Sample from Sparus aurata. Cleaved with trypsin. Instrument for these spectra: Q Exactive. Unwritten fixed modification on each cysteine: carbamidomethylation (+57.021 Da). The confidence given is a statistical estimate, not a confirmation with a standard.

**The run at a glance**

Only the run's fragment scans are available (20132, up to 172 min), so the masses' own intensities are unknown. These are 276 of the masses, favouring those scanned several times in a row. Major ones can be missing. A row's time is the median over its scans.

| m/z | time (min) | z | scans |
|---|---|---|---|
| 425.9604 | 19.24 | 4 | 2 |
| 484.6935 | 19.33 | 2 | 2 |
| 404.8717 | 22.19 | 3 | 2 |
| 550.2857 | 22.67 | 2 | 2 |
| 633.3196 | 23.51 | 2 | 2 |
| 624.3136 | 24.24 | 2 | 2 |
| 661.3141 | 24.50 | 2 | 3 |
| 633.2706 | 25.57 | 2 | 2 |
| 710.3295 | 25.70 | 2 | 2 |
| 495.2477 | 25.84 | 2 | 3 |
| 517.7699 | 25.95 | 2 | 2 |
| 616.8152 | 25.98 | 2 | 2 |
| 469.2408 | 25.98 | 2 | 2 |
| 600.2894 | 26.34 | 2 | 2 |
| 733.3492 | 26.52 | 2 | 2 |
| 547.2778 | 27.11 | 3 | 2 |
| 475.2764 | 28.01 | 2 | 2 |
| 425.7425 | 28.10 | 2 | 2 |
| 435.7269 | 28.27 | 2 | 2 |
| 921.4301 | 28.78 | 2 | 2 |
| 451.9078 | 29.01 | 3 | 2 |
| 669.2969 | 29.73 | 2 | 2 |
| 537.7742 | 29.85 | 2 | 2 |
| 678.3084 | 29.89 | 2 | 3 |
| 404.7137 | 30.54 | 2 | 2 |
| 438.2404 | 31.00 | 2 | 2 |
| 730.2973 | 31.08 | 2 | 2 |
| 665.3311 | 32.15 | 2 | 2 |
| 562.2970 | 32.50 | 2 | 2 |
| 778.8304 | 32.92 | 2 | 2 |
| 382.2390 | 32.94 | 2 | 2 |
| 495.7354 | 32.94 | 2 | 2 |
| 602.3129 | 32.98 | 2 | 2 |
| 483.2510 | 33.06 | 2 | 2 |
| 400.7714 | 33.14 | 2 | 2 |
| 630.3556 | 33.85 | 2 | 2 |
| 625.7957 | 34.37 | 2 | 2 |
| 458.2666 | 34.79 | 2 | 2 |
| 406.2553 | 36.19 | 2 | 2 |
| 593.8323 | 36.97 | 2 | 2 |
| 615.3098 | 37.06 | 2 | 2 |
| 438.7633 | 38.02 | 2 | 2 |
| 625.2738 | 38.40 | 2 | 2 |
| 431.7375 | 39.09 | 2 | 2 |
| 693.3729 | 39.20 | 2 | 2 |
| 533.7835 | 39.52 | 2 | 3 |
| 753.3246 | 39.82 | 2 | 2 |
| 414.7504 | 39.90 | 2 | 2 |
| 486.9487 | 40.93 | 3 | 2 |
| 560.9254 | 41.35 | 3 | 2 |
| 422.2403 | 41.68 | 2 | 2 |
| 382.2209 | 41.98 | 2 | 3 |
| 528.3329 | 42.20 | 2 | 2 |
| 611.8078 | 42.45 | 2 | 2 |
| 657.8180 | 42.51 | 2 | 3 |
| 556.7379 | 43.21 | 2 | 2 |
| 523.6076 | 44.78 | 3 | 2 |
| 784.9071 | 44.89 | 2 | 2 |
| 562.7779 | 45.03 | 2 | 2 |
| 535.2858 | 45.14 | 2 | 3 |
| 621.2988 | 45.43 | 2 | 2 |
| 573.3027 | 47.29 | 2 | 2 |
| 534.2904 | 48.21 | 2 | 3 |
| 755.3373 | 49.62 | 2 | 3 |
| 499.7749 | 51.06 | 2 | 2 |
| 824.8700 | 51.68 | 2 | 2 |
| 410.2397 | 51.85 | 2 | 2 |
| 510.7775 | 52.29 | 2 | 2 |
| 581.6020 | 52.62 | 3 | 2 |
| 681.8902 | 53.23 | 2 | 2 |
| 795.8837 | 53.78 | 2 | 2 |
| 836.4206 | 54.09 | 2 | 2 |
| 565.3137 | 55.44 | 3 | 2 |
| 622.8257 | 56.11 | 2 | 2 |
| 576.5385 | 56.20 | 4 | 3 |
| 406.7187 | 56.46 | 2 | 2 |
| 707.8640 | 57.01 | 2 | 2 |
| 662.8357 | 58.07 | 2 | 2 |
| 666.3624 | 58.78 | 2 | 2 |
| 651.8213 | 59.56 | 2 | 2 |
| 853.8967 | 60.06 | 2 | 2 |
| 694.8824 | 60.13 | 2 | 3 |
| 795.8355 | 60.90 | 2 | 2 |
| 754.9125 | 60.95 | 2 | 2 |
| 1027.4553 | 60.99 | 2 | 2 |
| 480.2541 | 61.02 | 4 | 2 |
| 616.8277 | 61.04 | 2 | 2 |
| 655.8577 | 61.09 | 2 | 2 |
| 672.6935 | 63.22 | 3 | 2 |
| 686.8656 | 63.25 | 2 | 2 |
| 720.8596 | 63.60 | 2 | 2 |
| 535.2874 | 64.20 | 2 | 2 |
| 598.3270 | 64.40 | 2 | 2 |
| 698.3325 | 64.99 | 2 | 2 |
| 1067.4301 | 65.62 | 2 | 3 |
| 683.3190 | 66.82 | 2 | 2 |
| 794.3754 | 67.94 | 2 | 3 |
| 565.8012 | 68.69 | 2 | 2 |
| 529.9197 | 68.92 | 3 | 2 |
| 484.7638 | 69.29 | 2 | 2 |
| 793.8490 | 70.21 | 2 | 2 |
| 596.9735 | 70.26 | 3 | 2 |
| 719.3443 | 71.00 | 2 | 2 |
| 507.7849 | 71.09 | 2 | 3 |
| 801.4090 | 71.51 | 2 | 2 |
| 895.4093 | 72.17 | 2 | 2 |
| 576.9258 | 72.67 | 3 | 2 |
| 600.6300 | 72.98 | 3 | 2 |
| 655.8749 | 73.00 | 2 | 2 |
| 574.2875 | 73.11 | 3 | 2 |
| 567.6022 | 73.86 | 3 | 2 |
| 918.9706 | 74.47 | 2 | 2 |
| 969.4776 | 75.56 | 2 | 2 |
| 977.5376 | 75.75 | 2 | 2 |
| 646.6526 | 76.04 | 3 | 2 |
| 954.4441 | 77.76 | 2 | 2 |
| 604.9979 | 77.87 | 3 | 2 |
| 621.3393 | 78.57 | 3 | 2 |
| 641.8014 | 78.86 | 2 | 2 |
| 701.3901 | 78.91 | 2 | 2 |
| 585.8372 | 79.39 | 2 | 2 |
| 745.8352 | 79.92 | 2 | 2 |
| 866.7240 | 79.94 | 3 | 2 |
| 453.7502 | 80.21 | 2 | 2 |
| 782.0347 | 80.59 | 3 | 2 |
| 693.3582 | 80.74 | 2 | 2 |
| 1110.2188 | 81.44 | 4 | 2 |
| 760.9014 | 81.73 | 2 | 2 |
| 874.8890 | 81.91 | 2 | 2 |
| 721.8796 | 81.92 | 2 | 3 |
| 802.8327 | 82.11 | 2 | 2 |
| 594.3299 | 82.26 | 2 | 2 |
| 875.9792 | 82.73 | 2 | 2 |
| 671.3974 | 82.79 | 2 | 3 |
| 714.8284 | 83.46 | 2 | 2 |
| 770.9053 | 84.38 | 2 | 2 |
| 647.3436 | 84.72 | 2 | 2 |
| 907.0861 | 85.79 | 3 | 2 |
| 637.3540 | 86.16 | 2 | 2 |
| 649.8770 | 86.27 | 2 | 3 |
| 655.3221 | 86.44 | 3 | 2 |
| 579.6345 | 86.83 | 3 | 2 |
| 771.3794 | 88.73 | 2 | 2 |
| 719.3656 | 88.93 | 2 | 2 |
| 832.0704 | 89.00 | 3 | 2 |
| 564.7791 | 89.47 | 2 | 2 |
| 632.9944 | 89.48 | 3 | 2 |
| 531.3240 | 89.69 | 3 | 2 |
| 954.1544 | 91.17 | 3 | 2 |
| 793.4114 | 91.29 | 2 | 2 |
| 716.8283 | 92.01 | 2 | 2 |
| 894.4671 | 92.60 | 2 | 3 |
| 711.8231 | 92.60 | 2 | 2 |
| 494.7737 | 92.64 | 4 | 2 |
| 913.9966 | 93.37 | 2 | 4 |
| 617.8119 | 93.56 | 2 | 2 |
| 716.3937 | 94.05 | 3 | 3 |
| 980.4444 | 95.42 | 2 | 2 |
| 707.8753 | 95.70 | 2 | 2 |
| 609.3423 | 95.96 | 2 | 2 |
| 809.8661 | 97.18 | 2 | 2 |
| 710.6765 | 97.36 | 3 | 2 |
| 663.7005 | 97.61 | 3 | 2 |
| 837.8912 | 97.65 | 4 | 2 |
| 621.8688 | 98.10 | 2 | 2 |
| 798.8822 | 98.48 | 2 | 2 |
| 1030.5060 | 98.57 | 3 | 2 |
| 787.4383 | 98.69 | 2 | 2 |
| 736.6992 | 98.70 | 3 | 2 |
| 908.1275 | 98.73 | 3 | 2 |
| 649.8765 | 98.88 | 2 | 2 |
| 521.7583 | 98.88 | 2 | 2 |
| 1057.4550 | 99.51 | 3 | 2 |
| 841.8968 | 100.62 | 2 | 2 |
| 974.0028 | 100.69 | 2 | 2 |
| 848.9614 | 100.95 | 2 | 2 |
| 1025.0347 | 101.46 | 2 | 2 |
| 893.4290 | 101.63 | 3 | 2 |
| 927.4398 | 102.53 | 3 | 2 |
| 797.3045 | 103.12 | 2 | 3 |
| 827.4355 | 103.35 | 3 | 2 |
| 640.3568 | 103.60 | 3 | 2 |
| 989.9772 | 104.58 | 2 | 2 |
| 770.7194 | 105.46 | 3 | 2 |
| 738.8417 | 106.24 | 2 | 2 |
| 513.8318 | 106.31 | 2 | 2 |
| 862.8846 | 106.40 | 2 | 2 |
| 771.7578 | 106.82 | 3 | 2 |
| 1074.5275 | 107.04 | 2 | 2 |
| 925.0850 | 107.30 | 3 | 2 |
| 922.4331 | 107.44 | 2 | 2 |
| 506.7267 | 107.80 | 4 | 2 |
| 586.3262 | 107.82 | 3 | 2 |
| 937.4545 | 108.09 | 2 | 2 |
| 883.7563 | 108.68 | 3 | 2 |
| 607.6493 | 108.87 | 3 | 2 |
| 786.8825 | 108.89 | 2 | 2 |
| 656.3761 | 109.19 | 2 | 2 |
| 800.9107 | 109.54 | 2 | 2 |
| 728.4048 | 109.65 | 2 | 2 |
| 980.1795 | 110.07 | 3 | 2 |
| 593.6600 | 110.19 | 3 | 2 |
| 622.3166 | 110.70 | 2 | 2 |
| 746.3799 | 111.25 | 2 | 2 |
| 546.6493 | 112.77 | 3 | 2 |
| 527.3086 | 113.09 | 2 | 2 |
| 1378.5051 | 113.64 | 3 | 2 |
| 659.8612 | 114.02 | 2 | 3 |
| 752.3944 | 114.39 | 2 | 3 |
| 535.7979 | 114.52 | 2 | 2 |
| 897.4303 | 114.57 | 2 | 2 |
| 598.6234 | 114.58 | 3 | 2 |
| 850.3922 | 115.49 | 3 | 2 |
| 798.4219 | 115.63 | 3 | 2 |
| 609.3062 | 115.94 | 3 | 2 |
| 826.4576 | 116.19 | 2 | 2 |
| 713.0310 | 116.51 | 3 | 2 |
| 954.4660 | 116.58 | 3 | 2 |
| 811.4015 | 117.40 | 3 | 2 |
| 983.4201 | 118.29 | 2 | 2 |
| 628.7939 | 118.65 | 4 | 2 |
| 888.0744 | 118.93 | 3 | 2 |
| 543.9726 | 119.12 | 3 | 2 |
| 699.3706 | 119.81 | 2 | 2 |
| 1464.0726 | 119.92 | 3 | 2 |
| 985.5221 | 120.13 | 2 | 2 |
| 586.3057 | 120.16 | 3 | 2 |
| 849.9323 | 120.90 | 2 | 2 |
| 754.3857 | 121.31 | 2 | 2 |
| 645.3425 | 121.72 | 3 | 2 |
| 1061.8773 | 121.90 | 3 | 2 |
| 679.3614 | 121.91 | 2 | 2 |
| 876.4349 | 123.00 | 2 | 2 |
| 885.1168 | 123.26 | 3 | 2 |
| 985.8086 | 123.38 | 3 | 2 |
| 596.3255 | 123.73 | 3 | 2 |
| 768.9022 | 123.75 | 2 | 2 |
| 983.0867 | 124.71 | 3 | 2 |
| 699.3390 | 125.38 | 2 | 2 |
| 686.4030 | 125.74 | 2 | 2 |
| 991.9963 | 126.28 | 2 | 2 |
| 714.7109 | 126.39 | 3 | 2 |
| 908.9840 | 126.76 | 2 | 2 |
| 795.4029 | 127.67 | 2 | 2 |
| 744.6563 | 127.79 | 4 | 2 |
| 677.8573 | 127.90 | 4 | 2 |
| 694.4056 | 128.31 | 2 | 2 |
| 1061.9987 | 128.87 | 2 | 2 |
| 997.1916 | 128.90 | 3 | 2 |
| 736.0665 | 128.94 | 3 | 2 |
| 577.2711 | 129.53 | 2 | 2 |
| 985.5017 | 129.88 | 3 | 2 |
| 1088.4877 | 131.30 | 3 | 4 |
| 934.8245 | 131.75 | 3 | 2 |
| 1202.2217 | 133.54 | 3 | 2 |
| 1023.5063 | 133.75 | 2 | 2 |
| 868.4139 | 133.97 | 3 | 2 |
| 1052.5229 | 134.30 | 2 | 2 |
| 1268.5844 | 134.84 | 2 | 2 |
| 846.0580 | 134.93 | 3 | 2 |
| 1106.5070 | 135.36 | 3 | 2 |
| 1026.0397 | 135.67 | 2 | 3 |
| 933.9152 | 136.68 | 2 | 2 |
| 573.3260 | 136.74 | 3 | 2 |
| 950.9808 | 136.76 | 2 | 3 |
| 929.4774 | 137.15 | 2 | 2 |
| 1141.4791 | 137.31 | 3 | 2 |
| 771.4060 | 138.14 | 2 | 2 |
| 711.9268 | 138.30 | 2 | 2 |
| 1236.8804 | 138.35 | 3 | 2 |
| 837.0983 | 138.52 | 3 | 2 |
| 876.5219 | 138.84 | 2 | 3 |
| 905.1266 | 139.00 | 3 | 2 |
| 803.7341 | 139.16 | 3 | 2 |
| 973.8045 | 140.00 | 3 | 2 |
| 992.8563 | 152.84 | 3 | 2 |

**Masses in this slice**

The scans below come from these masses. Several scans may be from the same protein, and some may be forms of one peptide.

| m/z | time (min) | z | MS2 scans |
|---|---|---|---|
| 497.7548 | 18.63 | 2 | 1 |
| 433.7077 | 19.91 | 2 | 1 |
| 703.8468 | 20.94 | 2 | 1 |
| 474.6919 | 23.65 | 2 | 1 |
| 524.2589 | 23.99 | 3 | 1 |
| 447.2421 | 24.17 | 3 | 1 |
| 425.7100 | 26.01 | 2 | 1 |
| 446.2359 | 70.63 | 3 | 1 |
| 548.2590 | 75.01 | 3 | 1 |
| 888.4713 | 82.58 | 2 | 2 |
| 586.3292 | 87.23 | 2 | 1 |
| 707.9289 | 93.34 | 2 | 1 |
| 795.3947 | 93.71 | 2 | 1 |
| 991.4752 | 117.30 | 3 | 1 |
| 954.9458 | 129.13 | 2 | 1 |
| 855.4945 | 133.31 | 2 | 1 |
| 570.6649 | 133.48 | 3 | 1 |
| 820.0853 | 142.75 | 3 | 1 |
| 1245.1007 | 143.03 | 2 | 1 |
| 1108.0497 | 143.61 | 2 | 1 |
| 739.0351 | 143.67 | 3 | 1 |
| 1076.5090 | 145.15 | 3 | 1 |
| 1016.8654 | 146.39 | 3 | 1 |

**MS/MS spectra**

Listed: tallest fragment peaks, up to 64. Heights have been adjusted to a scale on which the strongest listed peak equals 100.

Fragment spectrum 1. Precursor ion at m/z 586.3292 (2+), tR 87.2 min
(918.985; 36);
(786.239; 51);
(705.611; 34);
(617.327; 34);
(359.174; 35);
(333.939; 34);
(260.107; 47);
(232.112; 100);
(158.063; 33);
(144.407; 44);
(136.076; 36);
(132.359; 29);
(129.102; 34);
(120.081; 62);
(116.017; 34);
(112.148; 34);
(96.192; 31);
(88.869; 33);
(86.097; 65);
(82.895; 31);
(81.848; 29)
Ranking: unknown

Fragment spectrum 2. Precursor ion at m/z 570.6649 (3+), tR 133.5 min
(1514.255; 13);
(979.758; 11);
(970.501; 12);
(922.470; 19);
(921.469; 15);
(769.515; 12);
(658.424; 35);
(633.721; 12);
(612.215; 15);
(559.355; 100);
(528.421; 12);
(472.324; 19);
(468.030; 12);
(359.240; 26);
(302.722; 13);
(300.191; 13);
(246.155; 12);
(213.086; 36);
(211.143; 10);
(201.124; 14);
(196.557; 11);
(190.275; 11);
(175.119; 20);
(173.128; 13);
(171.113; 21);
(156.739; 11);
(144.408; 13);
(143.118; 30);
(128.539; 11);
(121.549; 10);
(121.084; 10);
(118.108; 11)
Ranking:
#1 LPIVNEEGSLVSIIAR (prob. 90%)
Peaks accounted for:
mz,ion
173.128,internal SL-CO
175.119,y1
201.124,internal SL
211.143,b2
246.155,y2
300.191,internal SLV
359.240,y3
472.324,y4
559.355,y5
658.424,y6
921.469,b9-H2O

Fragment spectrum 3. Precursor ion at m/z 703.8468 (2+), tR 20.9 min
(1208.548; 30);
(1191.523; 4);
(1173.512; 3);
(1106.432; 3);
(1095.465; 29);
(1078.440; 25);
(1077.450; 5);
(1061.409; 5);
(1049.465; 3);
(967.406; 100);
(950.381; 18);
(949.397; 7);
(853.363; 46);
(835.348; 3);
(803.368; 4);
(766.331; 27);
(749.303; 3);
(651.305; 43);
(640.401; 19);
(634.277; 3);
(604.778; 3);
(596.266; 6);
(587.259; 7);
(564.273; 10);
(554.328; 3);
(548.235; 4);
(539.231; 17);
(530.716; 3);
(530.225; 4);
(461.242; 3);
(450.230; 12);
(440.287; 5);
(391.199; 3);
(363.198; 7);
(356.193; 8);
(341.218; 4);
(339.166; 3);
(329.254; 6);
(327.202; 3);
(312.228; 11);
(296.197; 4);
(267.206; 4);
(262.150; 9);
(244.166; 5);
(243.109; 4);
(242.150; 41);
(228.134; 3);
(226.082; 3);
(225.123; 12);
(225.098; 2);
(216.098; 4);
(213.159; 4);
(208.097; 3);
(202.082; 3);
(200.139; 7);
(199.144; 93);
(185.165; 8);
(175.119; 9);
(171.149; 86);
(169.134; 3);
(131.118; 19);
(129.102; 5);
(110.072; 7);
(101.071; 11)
Ranking:
#1 VVLQNSDSNSTSR (prob. 99%)
Peaks accounted for:
mz,ion
101.071,Q immonium
171.149,a2
175.119,y1
185.165,internal VL-CO
199.144,b2
202.082,internal NS
213.159,internal VL
242.150,internal LQ
243.109,internal QN
262.150,y2
312.228,b3
341.218,internal VLQ
356.193,internal LQN
363.198,y3
440.287,b4
450.230,y4
539.231,y10-H2O 2+
548.235,y10 2+
554.328,b5
564.273,y5
596.266,y11-NH3 2+
604.778,y11 2+
634.277,y6-NH3
651.305,y6
749.303,y7-NH3
766.331,y7
835.348,y8-H2O
853.363,y8
949.397,y9-H2O
950.381,y9-NH3
967.406,y9
1077.450,y10-H2O
1078.440,y10-NH3
1095.465,y10
1191.523,y11-NH3
1208.548,y11

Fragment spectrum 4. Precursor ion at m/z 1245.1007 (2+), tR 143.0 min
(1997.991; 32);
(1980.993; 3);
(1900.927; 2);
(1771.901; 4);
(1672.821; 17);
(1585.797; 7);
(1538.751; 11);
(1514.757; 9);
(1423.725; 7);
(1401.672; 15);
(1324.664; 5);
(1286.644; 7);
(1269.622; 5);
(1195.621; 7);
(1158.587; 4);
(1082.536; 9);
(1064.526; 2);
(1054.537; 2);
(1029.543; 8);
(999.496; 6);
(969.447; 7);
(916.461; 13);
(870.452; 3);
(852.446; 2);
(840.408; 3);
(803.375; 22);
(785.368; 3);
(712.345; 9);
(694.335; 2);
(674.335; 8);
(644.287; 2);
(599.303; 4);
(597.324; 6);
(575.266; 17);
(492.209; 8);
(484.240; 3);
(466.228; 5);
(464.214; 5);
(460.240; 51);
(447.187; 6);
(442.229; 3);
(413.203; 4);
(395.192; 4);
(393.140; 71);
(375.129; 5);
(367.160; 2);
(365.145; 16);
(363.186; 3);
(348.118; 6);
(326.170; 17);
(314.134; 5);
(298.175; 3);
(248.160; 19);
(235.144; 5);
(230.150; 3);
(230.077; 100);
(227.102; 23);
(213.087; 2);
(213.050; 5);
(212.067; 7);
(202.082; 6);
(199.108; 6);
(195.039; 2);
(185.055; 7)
Ranking:
#1 DNYVPEVSALDQELIEVDPDTK (prob. 99%)
Peaks accounted for:
mz,ion
199.108,internal PE-CO
202.082,a2
212.067,b2-H2O
213.050,b2-NH3
213.087,internal DP
227.102,internal PE
230.077,b2
230.150,y2-H2O
248.160,y2
314.134,internal PDT
326.170,internal VPE
363.186,y3
365.145,a3
375.129,b3-H2O
393.140,b3
413.203,internal PEVS
442.229,y4-H2O
460.240,y4
464.214,a4
484.240,internal PEVSA
492.209,b4
575.266,y5
597.324,internal PEVSAL
674.335,y6
785.368,y7-H2O
803.375,y7
916.461,y8
999.496,y18 2+
1029.543,y9
1158.587,y10
1269.622,y11-NH3
1286.644,y11
1401.672,y12
1514.757,y13
1585.797,y14
1672.821,y15
1771.901,y16
1900.927,y17
1997.991,y18

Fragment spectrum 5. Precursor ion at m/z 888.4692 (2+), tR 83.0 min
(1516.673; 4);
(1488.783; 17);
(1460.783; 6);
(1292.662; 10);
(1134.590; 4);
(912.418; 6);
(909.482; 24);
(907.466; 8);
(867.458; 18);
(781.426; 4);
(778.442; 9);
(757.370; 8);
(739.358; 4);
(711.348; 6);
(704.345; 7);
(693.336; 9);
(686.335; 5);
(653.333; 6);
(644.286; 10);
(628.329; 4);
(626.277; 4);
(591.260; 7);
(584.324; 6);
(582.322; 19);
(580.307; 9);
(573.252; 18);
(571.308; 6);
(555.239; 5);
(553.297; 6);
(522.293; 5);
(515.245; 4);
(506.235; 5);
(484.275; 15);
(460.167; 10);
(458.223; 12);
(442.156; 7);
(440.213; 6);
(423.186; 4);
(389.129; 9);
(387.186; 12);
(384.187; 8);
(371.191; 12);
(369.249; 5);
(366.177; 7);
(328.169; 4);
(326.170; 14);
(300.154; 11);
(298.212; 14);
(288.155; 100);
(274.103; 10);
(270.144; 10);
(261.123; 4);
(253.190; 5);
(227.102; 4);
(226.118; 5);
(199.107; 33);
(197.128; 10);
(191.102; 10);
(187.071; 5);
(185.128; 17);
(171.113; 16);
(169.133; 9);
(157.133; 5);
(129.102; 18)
Ranking:
#1 GAKPEVPVMPQGTPVPTA (prob. 90%)
Peaks accounted for:
mz,ion
191.102,y2
270.144,y3-H2O
288.155,y3
326.170,internal PEV
328.169,internal PVM
384.187,internal PQGT
484.275,y5
522.293,internal PEVPV
580.307,internal PQGTPV
582.322,b6
653.333,internal PEVPVM
778.442,b8
867.458,y9
909.482,b9
1134.590,b11
1292.662,b13
1460.783,a15
1488.783,b15

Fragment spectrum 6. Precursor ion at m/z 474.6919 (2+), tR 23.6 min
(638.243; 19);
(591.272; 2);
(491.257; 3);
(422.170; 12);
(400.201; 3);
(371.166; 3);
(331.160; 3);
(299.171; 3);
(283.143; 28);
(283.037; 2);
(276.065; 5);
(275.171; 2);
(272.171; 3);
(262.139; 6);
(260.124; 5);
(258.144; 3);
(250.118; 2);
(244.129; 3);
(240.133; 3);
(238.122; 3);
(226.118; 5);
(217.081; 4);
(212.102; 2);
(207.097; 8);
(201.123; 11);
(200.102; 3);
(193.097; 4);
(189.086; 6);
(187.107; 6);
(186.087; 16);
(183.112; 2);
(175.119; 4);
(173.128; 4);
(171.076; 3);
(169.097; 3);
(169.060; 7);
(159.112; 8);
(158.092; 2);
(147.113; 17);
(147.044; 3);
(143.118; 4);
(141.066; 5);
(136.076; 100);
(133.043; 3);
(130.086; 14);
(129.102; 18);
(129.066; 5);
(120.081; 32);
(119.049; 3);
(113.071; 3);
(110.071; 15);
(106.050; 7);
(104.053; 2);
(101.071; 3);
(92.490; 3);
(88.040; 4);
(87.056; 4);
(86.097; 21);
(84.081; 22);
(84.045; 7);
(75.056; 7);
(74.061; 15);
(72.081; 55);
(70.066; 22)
Ranking:
#1 YFSECDK (prob. 95%)
Peaks accounted for:
mz,ion
84.045,E-H2O immonium
84.081,K-NH3 immonium
88.040,D immonium
120.081,F immonium
129.102,y1-H2O
130.086,y1-NH3
133.043,C(cam) immonium
136.076,Y immonium
147.113,y1
244.129,y2-H2O
262.139,y2
283.143,a2
422.170,y3
638.243,y5

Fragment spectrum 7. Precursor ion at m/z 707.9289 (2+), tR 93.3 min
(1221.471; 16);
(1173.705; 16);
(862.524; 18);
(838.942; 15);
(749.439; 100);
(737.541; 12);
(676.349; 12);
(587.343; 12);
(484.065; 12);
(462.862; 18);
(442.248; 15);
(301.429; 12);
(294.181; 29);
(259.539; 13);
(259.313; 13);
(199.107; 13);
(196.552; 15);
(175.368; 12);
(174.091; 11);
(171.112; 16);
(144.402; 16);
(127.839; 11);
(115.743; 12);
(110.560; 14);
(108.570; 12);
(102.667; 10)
Ranking:
#1 AVAPTILPNILHR (prob. 90%)
Peaks accounted for:
mz,ion
171.112,b2
749.439,y6
862.524,y7
1173.705,y10

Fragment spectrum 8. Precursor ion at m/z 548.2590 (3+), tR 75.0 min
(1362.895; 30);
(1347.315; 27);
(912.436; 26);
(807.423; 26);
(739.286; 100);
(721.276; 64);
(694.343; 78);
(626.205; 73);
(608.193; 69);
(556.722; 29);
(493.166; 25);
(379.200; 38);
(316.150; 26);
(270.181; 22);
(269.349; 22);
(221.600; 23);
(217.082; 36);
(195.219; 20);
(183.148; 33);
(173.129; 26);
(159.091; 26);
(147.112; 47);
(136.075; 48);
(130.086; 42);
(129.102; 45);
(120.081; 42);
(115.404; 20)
Ranking:
#1 EEDHDLPLSEVMTK (prob. 90%)
Peaks accounted for:
mz,ion
129.102,y1-H2O
130.086,y1-NH3
147.112,y1
217.082,internal SE
316.150,internal SEV
379.200,y3
493.166,b4-H2O
608.193,b5-H2O
626.205,b5
694.343,y6
721.276,b6-H2O
739.286,b6
807.423,y7

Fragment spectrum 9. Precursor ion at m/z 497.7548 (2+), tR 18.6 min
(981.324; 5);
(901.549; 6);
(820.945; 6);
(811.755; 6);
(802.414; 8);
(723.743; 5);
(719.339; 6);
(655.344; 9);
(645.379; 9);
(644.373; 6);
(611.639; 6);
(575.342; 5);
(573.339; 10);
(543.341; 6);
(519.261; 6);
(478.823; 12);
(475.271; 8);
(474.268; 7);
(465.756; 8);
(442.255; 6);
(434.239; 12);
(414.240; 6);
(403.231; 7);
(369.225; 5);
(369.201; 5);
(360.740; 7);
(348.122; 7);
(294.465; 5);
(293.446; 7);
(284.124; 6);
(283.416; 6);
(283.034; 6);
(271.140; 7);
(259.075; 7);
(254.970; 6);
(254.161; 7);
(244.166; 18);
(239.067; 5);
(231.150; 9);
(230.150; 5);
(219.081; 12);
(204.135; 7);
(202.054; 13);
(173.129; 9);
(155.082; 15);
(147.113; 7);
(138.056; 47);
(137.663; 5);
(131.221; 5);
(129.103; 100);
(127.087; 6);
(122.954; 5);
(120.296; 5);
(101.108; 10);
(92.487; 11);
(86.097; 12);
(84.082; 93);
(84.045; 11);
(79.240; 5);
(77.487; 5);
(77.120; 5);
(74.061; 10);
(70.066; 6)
Ranking:
#1 KFAEM(+15.99)QPK (prob. 90%)
Peaks accounted for:
mz,ion
70.066,P immonium
84.045,E-H2O immonium
84.082,K-NH3 immonium
101.108,a1
129.103,y1-H2O
147.113,y1
244.166,y2
465.756,prec-CH4SO 2+
519.261,y4
655.344,y6-CH4SO
719.339,y6
802.414,y7-CH4SO

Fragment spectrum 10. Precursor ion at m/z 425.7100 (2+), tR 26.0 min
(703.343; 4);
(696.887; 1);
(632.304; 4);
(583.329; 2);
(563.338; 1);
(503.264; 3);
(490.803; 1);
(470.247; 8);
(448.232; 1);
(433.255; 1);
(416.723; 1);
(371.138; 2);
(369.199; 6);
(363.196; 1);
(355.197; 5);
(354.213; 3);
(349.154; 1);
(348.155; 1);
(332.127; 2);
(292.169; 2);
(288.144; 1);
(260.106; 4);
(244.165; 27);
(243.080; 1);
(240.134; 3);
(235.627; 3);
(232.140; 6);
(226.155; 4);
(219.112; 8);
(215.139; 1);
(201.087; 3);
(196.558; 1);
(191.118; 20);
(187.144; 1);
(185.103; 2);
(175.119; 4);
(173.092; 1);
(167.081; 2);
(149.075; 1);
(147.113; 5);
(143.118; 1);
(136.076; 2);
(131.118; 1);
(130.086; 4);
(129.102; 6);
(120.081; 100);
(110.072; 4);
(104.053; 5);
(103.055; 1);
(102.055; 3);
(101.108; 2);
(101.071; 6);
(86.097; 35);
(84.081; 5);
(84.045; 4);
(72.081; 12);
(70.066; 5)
Ranking:
#1 FAEMQPK (prob. 99%)
Peaks accounted for:
mz,ion
70.066,P immonium
84.045,E-H2O immonium
84.081,K-NH3 immonium
101.071,Q immonium
101.108,K immonium
102.055,E immonium
104.053,M immonium
120.081,F immonium
129.102,y1-H2O
130.086,y1-NH3
147.113,y1
173.092,internal AE-CO
191.118,a2
201.087,internal AE
219.112,b2
226.155,y2-H2O
244.165,y2
260.106,internal MQ
332.127,internal AEM
348.155,b3
354.213,y3-H2O
355.197,y3-NH3
503.264,y4
632.304,y5
703.343,y6

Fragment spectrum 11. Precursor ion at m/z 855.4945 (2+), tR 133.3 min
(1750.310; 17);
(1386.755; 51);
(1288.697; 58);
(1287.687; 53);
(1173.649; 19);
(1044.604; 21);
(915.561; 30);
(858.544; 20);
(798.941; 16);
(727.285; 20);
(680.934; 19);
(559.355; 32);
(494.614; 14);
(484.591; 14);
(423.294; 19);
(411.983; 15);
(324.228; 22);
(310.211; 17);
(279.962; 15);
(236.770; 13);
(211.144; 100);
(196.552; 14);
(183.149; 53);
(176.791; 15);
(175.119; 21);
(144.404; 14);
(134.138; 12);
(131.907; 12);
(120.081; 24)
Same neutral mass as scan 2, in a different charge state and at about the same time. Recurring here: that scan's b2, y1 and y5.
Ranking:
#1 LPIVNEEGSLVSIIAR (prob. 99%)
Peaks accounted for:
mz,ion
175.119,y1
183.149,a2
211.144,b2
310.211,internal PIV
324.228,b3
423.294,b4
559.355,y5
798.941,y15 2+
858.544,y8
915.561,y9
1044.604,y10
1173.649,y11
1287.687,y12
1288.697,y12 M+1
1386.755,y13

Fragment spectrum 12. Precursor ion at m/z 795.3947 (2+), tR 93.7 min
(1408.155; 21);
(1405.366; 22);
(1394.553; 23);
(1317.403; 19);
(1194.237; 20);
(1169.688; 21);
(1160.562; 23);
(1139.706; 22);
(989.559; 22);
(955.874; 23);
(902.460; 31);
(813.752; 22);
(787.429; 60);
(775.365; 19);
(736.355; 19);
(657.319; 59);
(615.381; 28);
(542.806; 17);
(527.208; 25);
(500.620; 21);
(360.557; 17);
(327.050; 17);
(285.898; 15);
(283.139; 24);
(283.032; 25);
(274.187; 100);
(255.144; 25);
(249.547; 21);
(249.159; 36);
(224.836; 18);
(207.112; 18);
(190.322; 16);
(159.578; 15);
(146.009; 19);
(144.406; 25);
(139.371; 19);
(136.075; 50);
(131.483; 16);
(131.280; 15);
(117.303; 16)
Ranking: no confident match

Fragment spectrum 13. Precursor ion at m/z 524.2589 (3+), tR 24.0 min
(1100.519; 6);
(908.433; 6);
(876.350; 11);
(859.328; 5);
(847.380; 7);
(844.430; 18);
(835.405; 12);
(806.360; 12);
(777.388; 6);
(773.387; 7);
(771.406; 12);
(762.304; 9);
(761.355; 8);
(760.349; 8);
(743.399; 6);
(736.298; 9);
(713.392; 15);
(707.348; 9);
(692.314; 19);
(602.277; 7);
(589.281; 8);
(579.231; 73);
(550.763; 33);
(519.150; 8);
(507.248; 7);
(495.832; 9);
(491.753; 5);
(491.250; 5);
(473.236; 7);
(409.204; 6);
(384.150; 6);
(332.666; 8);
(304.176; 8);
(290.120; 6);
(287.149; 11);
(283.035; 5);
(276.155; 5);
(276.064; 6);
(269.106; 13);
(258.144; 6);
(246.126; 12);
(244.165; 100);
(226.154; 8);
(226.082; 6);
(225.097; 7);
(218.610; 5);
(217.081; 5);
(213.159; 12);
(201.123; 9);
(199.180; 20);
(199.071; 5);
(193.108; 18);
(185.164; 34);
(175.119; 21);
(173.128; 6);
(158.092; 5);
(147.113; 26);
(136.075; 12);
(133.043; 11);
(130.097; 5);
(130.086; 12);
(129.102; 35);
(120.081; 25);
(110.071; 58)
Ranking:
#1 LLDEPGGGDKPSEEK (prob. 90%)
Peaks accounted for:
mz,ion
129.102,y1-H2O
130.086,y1-NH3
147.113,y1
199.180,a2
258.144,y2-H2O
276.155,y2
550.763,y11 2+
589.281,y5
1100.519,y11
Likely interfering peptide: FRCDINCENDPK (3+, m/z 523.23): y2 244.165, b2 304.176, y4 473.236, b4 579.231, y5 602.277, b5 692.314, y6 762.304, b6 806.360, y7 876.350

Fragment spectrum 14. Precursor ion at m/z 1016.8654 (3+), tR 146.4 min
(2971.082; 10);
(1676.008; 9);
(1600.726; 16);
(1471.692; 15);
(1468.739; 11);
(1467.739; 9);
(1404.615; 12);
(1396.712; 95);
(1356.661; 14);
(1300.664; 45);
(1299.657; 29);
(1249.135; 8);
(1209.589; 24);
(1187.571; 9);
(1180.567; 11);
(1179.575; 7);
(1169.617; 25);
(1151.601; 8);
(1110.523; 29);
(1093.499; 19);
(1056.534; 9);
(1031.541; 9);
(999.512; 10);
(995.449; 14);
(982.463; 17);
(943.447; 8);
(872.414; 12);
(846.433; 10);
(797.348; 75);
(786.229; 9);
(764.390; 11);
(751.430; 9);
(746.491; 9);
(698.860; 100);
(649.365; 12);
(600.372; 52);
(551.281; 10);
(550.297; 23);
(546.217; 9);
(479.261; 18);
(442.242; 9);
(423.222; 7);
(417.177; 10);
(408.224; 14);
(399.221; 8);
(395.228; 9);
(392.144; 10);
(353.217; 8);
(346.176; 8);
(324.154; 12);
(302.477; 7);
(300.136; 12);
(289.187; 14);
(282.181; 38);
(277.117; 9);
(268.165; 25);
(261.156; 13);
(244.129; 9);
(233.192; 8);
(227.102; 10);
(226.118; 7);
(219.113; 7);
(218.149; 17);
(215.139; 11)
Ranking:
#1 LIGDPNLEFVAMPALAPPEVQMDPTLAAK (prob. 90%)
Peaks accounted for:
mz,ion
218.149,y2
282.181,internal PAL
289.187,y3
300.136,internal AMP
324.154,internal PPE
353.217,internal PALA
399.221,b4
423.222,internal PPEV
551.281,internal PPEVQ
600.372,y6
698.860,y13 2+
846.433,y8
999.512,b9
1056.534,y10-NH3
1151.601,b11-H2O
1169.617,b11
1299.657,y12
1300.664,b12
1396.712,y13
1467.739,y14
1468.739,b14
Likely interfering peptide: ITAFEDFVQSMDVAAFNK (2+, m/z 1016.99): b2 215.139, y2 261.156, y3 408.224, y4 479.261, y5 550.297, y6 649.365, y7 764.390, y9 982.463, y10 1110.523, y11 1209.589, y12 1356.661, y13 1471.692, y14 1600.726

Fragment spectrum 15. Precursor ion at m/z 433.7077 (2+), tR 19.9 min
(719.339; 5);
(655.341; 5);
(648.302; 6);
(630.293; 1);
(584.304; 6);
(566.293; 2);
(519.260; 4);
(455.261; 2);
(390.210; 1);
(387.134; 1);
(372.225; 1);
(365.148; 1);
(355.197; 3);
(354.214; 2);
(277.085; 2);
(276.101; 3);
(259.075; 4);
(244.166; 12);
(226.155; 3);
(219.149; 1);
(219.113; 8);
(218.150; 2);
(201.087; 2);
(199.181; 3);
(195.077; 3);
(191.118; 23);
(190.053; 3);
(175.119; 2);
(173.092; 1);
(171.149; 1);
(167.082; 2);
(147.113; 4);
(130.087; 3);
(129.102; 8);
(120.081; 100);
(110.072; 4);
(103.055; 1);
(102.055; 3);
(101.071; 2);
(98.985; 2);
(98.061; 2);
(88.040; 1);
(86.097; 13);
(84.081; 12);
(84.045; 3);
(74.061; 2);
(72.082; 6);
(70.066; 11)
Compared with scan 10, this peptide measures about 16.00 Da heavier. Recurring here: scan 10's b2, y1 and y2. Moved by the same mass: scan 10's y4 to 519.260, y5 to 648.302, y6 to 719.339.
Ranking:
#1 FAEM(+15.99)QPK (prob. 99%)
Peaks accounted for:
mz,ion
70.066,P immonium
84.045,E-H2O immonium
84.081,K-NH3 immonium
101.071,Q immonium
102.055,E immonium
120.081,F immonium
129.102,y1-H2O
130.087,y1-NH3
147.113,y1
173.092,internal AE-CO
191.118,a2
201.087,internal AE
219.113,b2
226.155,y2-H2O
244.166,y2
259.075,internal EM(+15.99)-H2O
276.101,internal M(+15.99)Q
277.085,internal EM(+15.99)
354.214,y3-H2O
355.197,y3-NH3
372.225,y3
455.261,y4-CH4SO
519.260,y4
584.304,y5-CH4SO
630.293,y5-H2O
648.302,y5
655.341,y6-CH4SO
719.339,y6

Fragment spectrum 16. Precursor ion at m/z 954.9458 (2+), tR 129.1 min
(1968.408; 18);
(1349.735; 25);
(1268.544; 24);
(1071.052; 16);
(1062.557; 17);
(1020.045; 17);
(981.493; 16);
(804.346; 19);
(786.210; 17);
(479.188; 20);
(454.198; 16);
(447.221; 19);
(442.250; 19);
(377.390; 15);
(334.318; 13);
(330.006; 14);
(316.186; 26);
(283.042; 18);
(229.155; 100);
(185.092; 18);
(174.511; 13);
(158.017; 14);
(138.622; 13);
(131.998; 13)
Ranking:
#1 LAFDVEDPDHEPDISPL (prob. 90%)
Peaks accounted for:
mz,ion
229.155,y2
316.186,y3
447.221,b4
479.188,internal PDHE
1268.544,b11

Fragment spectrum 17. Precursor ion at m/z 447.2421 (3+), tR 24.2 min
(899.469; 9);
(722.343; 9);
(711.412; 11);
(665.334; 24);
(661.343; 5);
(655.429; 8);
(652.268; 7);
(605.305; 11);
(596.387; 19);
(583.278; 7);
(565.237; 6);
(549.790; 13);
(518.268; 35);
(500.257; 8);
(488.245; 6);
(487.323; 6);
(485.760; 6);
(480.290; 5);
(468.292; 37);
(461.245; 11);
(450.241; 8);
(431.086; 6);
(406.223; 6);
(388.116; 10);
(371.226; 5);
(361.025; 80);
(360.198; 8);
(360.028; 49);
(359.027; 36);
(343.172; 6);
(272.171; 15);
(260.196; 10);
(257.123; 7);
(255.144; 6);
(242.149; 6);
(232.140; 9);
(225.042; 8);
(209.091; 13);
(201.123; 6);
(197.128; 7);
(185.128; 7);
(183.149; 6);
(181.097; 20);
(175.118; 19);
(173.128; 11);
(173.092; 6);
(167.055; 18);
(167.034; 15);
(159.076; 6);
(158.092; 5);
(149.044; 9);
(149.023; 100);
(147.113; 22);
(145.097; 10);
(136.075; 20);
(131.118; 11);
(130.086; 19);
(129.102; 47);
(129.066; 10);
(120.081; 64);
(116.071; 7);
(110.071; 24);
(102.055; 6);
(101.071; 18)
Ranking:
#1 IQGAAGMDKPVPR (prob. 99%)
Peaks accounted for:
mz,ion
101.071,Q immonium
158.092,y1-NH3
175.118,y1
242.149,b2
255.144,y2-NH3
272.171,y2
450.241,y8 2+
468.292,y4
485.760,y9 2+
549.790,y11 2+
596.387,y5
605.305,y12-NH3 2+
711.412,y6
899.469,y8

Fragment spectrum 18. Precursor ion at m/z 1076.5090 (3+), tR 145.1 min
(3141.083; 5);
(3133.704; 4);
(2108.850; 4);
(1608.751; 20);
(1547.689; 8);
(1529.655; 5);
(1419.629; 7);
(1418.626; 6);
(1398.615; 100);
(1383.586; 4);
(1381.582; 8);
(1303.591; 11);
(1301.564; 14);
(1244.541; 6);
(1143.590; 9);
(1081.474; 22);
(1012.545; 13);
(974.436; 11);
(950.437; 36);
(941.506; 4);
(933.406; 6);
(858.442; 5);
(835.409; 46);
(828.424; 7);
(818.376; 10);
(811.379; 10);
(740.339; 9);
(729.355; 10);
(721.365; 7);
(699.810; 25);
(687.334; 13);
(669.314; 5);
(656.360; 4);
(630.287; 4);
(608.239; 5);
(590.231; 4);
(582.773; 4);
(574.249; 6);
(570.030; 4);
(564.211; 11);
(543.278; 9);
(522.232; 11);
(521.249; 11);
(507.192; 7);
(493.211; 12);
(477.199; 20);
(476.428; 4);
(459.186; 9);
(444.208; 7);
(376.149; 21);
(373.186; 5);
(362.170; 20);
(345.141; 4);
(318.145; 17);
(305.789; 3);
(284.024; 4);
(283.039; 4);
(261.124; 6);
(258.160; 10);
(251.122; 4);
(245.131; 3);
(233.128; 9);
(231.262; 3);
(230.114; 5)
Ranking:
#1 WVDTQVVLAMPYDTPIPGYMN(+0.98)NTVNTMR (prob. 98%)
Peaks accounted for:
mz,ion
230.114,internal TQ
233.128,internal PY-CO
258.160,a2
261.124,internal PY
318.145,internal PGY
345.141,internal DTQ
373.186,a3
376.149,internal PYD
444.208,internal VDTQ
477.199,internal PYDT
507.192,internal MPYD
521.249,y4
564.211,internal PGYMN(+0.98)
574.249,internal PYDTP
630.287,b5
687.334,internal PYDTPI
699.810,y12 2+
721.365,y6
729.355,b6
818.376,y7-NH3
828.424,b7
835.409,y7
933.406,y8-NH3
941.506,b8
950.437,y8
1012.545,b9
1081.474,y9
1143.590,b10
1244.541,y10
1301.564,y11
1381.582,y12-NH3
1398.615,y12
1608.751,y14

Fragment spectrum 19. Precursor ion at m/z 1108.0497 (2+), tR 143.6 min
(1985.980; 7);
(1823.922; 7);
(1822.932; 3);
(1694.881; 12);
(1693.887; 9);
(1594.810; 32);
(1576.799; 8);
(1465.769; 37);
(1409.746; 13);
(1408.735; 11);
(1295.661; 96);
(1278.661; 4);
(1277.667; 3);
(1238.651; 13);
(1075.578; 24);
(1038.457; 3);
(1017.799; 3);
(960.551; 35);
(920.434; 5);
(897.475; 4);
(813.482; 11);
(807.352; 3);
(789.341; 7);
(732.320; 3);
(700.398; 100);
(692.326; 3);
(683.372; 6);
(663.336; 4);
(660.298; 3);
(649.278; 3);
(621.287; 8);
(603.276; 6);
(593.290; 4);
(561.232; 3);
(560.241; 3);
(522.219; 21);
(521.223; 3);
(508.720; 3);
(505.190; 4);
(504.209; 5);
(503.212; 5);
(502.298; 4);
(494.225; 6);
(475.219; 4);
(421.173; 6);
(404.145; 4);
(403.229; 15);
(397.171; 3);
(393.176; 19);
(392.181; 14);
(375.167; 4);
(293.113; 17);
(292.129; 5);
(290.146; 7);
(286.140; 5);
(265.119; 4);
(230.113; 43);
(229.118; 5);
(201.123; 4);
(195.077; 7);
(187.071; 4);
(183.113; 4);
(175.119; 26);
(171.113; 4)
Ranking:
#1 TQYEVEGIGYDFIPTVLDR (prob. 99%)
Peaks accounted for:
mz,ion
171.113,internal GI
175.119,y1
183.113,internal TV-H2O
187.071,internal EG
201.123,internal TV
229.118,internal EV
230.113,b2
265.119,internal YE-CO
286.140,internal VEG
290.146,y2
292.129,internal QY
293.113,internal YE
375.167,b3-H2O
392.181,internal YEV
393.176,b3
403.229,y3
421.173,internal QYE
494.225,a4
502.298,y4
504.209,b4-H2O
505.190,b4-NH3
521.223,internal YEVE
522.219,b4
593.290,a5
603.276,b5-H2O
621.287,b5
683.372,y6-NH3
700.398,y6
732.320,b6-H2O
789.341,b7-H2O
807.352,b7
813.482,y7
920.434,b8
960.551,y8
1075.578,y9
1238.651,y10
1295.661,y11
1408.735,y12
1409.746,y12 M+1
1465.769,y13
1576.799,y14-H2O
1594.810,y14
1693.887,y15
1694.881,y15 M+1
1822.932,y16
1985.980,y17

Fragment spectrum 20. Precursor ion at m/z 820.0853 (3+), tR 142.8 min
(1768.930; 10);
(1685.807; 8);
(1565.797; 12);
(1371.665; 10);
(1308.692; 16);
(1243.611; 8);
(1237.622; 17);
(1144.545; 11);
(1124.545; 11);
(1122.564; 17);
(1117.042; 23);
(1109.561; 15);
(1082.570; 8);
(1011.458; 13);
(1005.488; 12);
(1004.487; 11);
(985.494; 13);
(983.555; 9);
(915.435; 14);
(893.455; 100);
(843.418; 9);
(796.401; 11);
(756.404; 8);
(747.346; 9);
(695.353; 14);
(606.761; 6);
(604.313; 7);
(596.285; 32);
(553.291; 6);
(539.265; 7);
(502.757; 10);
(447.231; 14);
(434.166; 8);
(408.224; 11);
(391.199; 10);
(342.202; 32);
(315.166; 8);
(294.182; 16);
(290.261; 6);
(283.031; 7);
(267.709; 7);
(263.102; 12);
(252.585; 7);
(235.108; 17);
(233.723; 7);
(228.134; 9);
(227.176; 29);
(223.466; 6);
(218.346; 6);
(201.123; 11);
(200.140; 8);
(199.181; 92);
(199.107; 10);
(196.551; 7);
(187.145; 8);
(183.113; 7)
Ranking: unknown

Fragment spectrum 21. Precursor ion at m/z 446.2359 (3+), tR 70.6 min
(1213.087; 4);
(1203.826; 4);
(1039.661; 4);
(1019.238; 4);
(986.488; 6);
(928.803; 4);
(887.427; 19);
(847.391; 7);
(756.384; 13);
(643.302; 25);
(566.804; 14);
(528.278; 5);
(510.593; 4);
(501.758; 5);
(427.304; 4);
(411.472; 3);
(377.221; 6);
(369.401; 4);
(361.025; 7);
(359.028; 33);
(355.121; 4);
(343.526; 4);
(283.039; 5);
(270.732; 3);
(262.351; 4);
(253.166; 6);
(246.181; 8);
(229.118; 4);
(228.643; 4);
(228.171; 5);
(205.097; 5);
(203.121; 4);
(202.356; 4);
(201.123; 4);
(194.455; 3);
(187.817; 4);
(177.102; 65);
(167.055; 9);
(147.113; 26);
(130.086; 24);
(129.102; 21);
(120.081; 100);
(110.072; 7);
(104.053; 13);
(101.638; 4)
Ranking:
#1 GFLREEDIMVK (prob. 99%)
Peaks accounted for:
mz,ion
104.053,M immonium
120.081,F immonium
129.102,y1-H2O
130.086,y1-NH3
147.113,y1
177.102,a2
201.123,internal DI-CO
205.097,b2
228.171,y2-H2O
229.118,internal DI
246.181,y2
377.221,y3
528.278,internal LREE
566.804,y9 2+
847.391,b7

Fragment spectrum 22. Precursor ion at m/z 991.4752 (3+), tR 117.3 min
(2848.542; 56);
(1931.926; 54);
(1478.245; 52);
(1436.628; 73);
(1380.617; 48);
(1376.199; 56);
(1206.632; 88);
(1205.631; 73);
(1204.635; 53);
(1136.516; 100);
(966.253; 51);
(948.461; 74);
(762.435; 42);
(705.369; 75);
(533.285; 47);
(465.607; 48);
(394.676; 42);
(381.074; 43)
Ranking:
#1 VEISQGGHLSPAFNVNWGMNEATVVCR (prob. 60%)
Peaks accounted for:
mz,ion
533.285,y4
705.369,y6
948.461,y8
1136.516,y10
1436.628,y12

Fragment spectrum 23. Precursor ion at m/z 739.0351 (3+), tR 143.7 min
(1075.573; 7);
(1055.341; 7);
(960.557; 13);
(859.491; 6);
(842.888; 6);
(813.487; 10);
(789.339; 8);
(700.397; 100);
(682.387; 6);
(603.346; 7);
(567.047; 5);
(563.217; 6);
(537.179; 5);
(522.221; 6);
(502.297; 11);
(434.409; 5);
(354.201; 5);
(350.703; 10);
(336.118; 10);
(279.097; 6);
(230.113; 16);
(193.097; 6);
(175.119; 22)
The same neutral mass as scan 19, at another charge and at about the same time. Recurring here: scan 19's b2, b4, y1, y4, y6, y7, y8 and y9.
Ranking:
#1 TQYEVEGIGYDFIPTVLDR (prob. 99%)
Peaks accounted for:
mz,ion
175.119,y1
230.113,b2
279.097,internal YD
336.118,internal GYD
350.703,y6 2+
502.297,y4
522.221,b4
603.346,y5
682.387,y6-H2O
700.397,y6
789.339,b7-H2O
813.487,y7
960.557,y8
1075.573,y9

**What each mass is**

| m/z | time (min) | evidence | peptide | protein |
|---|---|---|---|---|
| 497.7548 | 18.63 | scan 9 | KFAEM(+15.99)QPK | EEF1G |
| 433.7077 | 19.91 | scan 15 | FAEM(+15.99)QPK | EEF1G |
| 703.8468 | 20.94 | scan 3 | VVLQNSDSNSTSR | Plakophilin 3b (A0A671UC39) |
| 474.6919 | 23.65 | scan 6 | YFSECDK | IMPDH2 |
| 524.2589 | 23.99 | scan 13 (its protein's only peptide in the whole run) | LLDEPGGGDKPSEEK | TCEA1 (rests on one peptide) |
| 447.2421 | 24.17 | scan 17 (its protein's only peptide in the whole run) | IQGAAGMDKPVPR | Si:dkey-283j8.1 (A0A671X802) (rests on one peptide) |
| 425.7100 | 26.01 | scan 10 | FAEMQPK | EEF1G |
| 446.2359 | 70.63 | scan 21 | GFLREEDIMVK | CBS |
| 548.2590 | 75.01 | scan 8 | EEDHDLPLSEVMTK | IMPDH2 |
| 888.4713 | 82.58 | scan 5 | GAKPEVPVMPQGTPVPTA | rps3 |
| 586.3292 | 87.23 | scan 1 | not assigned | - |
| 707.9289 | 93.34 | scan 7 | AVAPTILPNILHR | CBS |
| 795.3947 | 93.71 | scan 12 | not assigned | - |
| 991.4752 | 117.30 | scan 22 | VEISQGGHLSPAFNVNWGMNEATVVCR (uncertain) | SRCR domain-containing protein (A0A671VSK2), if the peptide is right |
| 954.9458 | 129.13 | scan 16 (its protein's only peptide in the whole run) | LAFDVEDPDHEPDISPL | f9a (rests on one peptide) |
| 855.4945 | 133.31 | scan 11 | LPIVNEEGSLVSIIAR | IMPDH2 |
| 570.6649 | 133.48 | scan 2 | LPIVNEEGSLVSIIAR | IMPDH2 |
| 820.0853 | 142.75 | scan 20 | not assigned | - |
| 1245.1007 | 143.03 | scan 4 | DNYVPEVSALDQELIEVDPDTK | RPS17 |
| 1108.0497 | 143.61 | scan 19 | TQYEVEGIGYDFIPTVLDR | CBS |
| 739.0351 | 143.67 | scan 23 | TQYEVEGIGYDFIPTVLDR | CBS |
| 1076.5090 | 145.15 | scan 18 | WVDTQVVLAMPYDTPIPGYMN(+0.98)NTVNTMR | PYGL |
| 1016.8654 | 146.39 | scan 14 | LIGDPNLEFVAMPALAPPEVQMDPTLAAK | RAN |

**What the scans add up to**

- Scans 2, 6, 8 and 11: 3 peptides of Inosine-5'-monophosphate dehydrogenase (IMPDH2, A0A671YW46). These scans cover residues 197-210, 238-253 and 459-465 of its 543 residues.
- Scans 7, 19, 21 and 23: 3 peptides of Cystathionine beta-synthase (CBS, A0A671XCW5). These scans cover residues 95-107, 323-341 and 419-429 of its 585 residues.
- Scans 9, 10 and 15: 2 peptides of Eukaryotic translation elongation factor 1 gamma (EEF1G, A0A671VRJ6). These scans cover residues 220-227 of its 429 residues.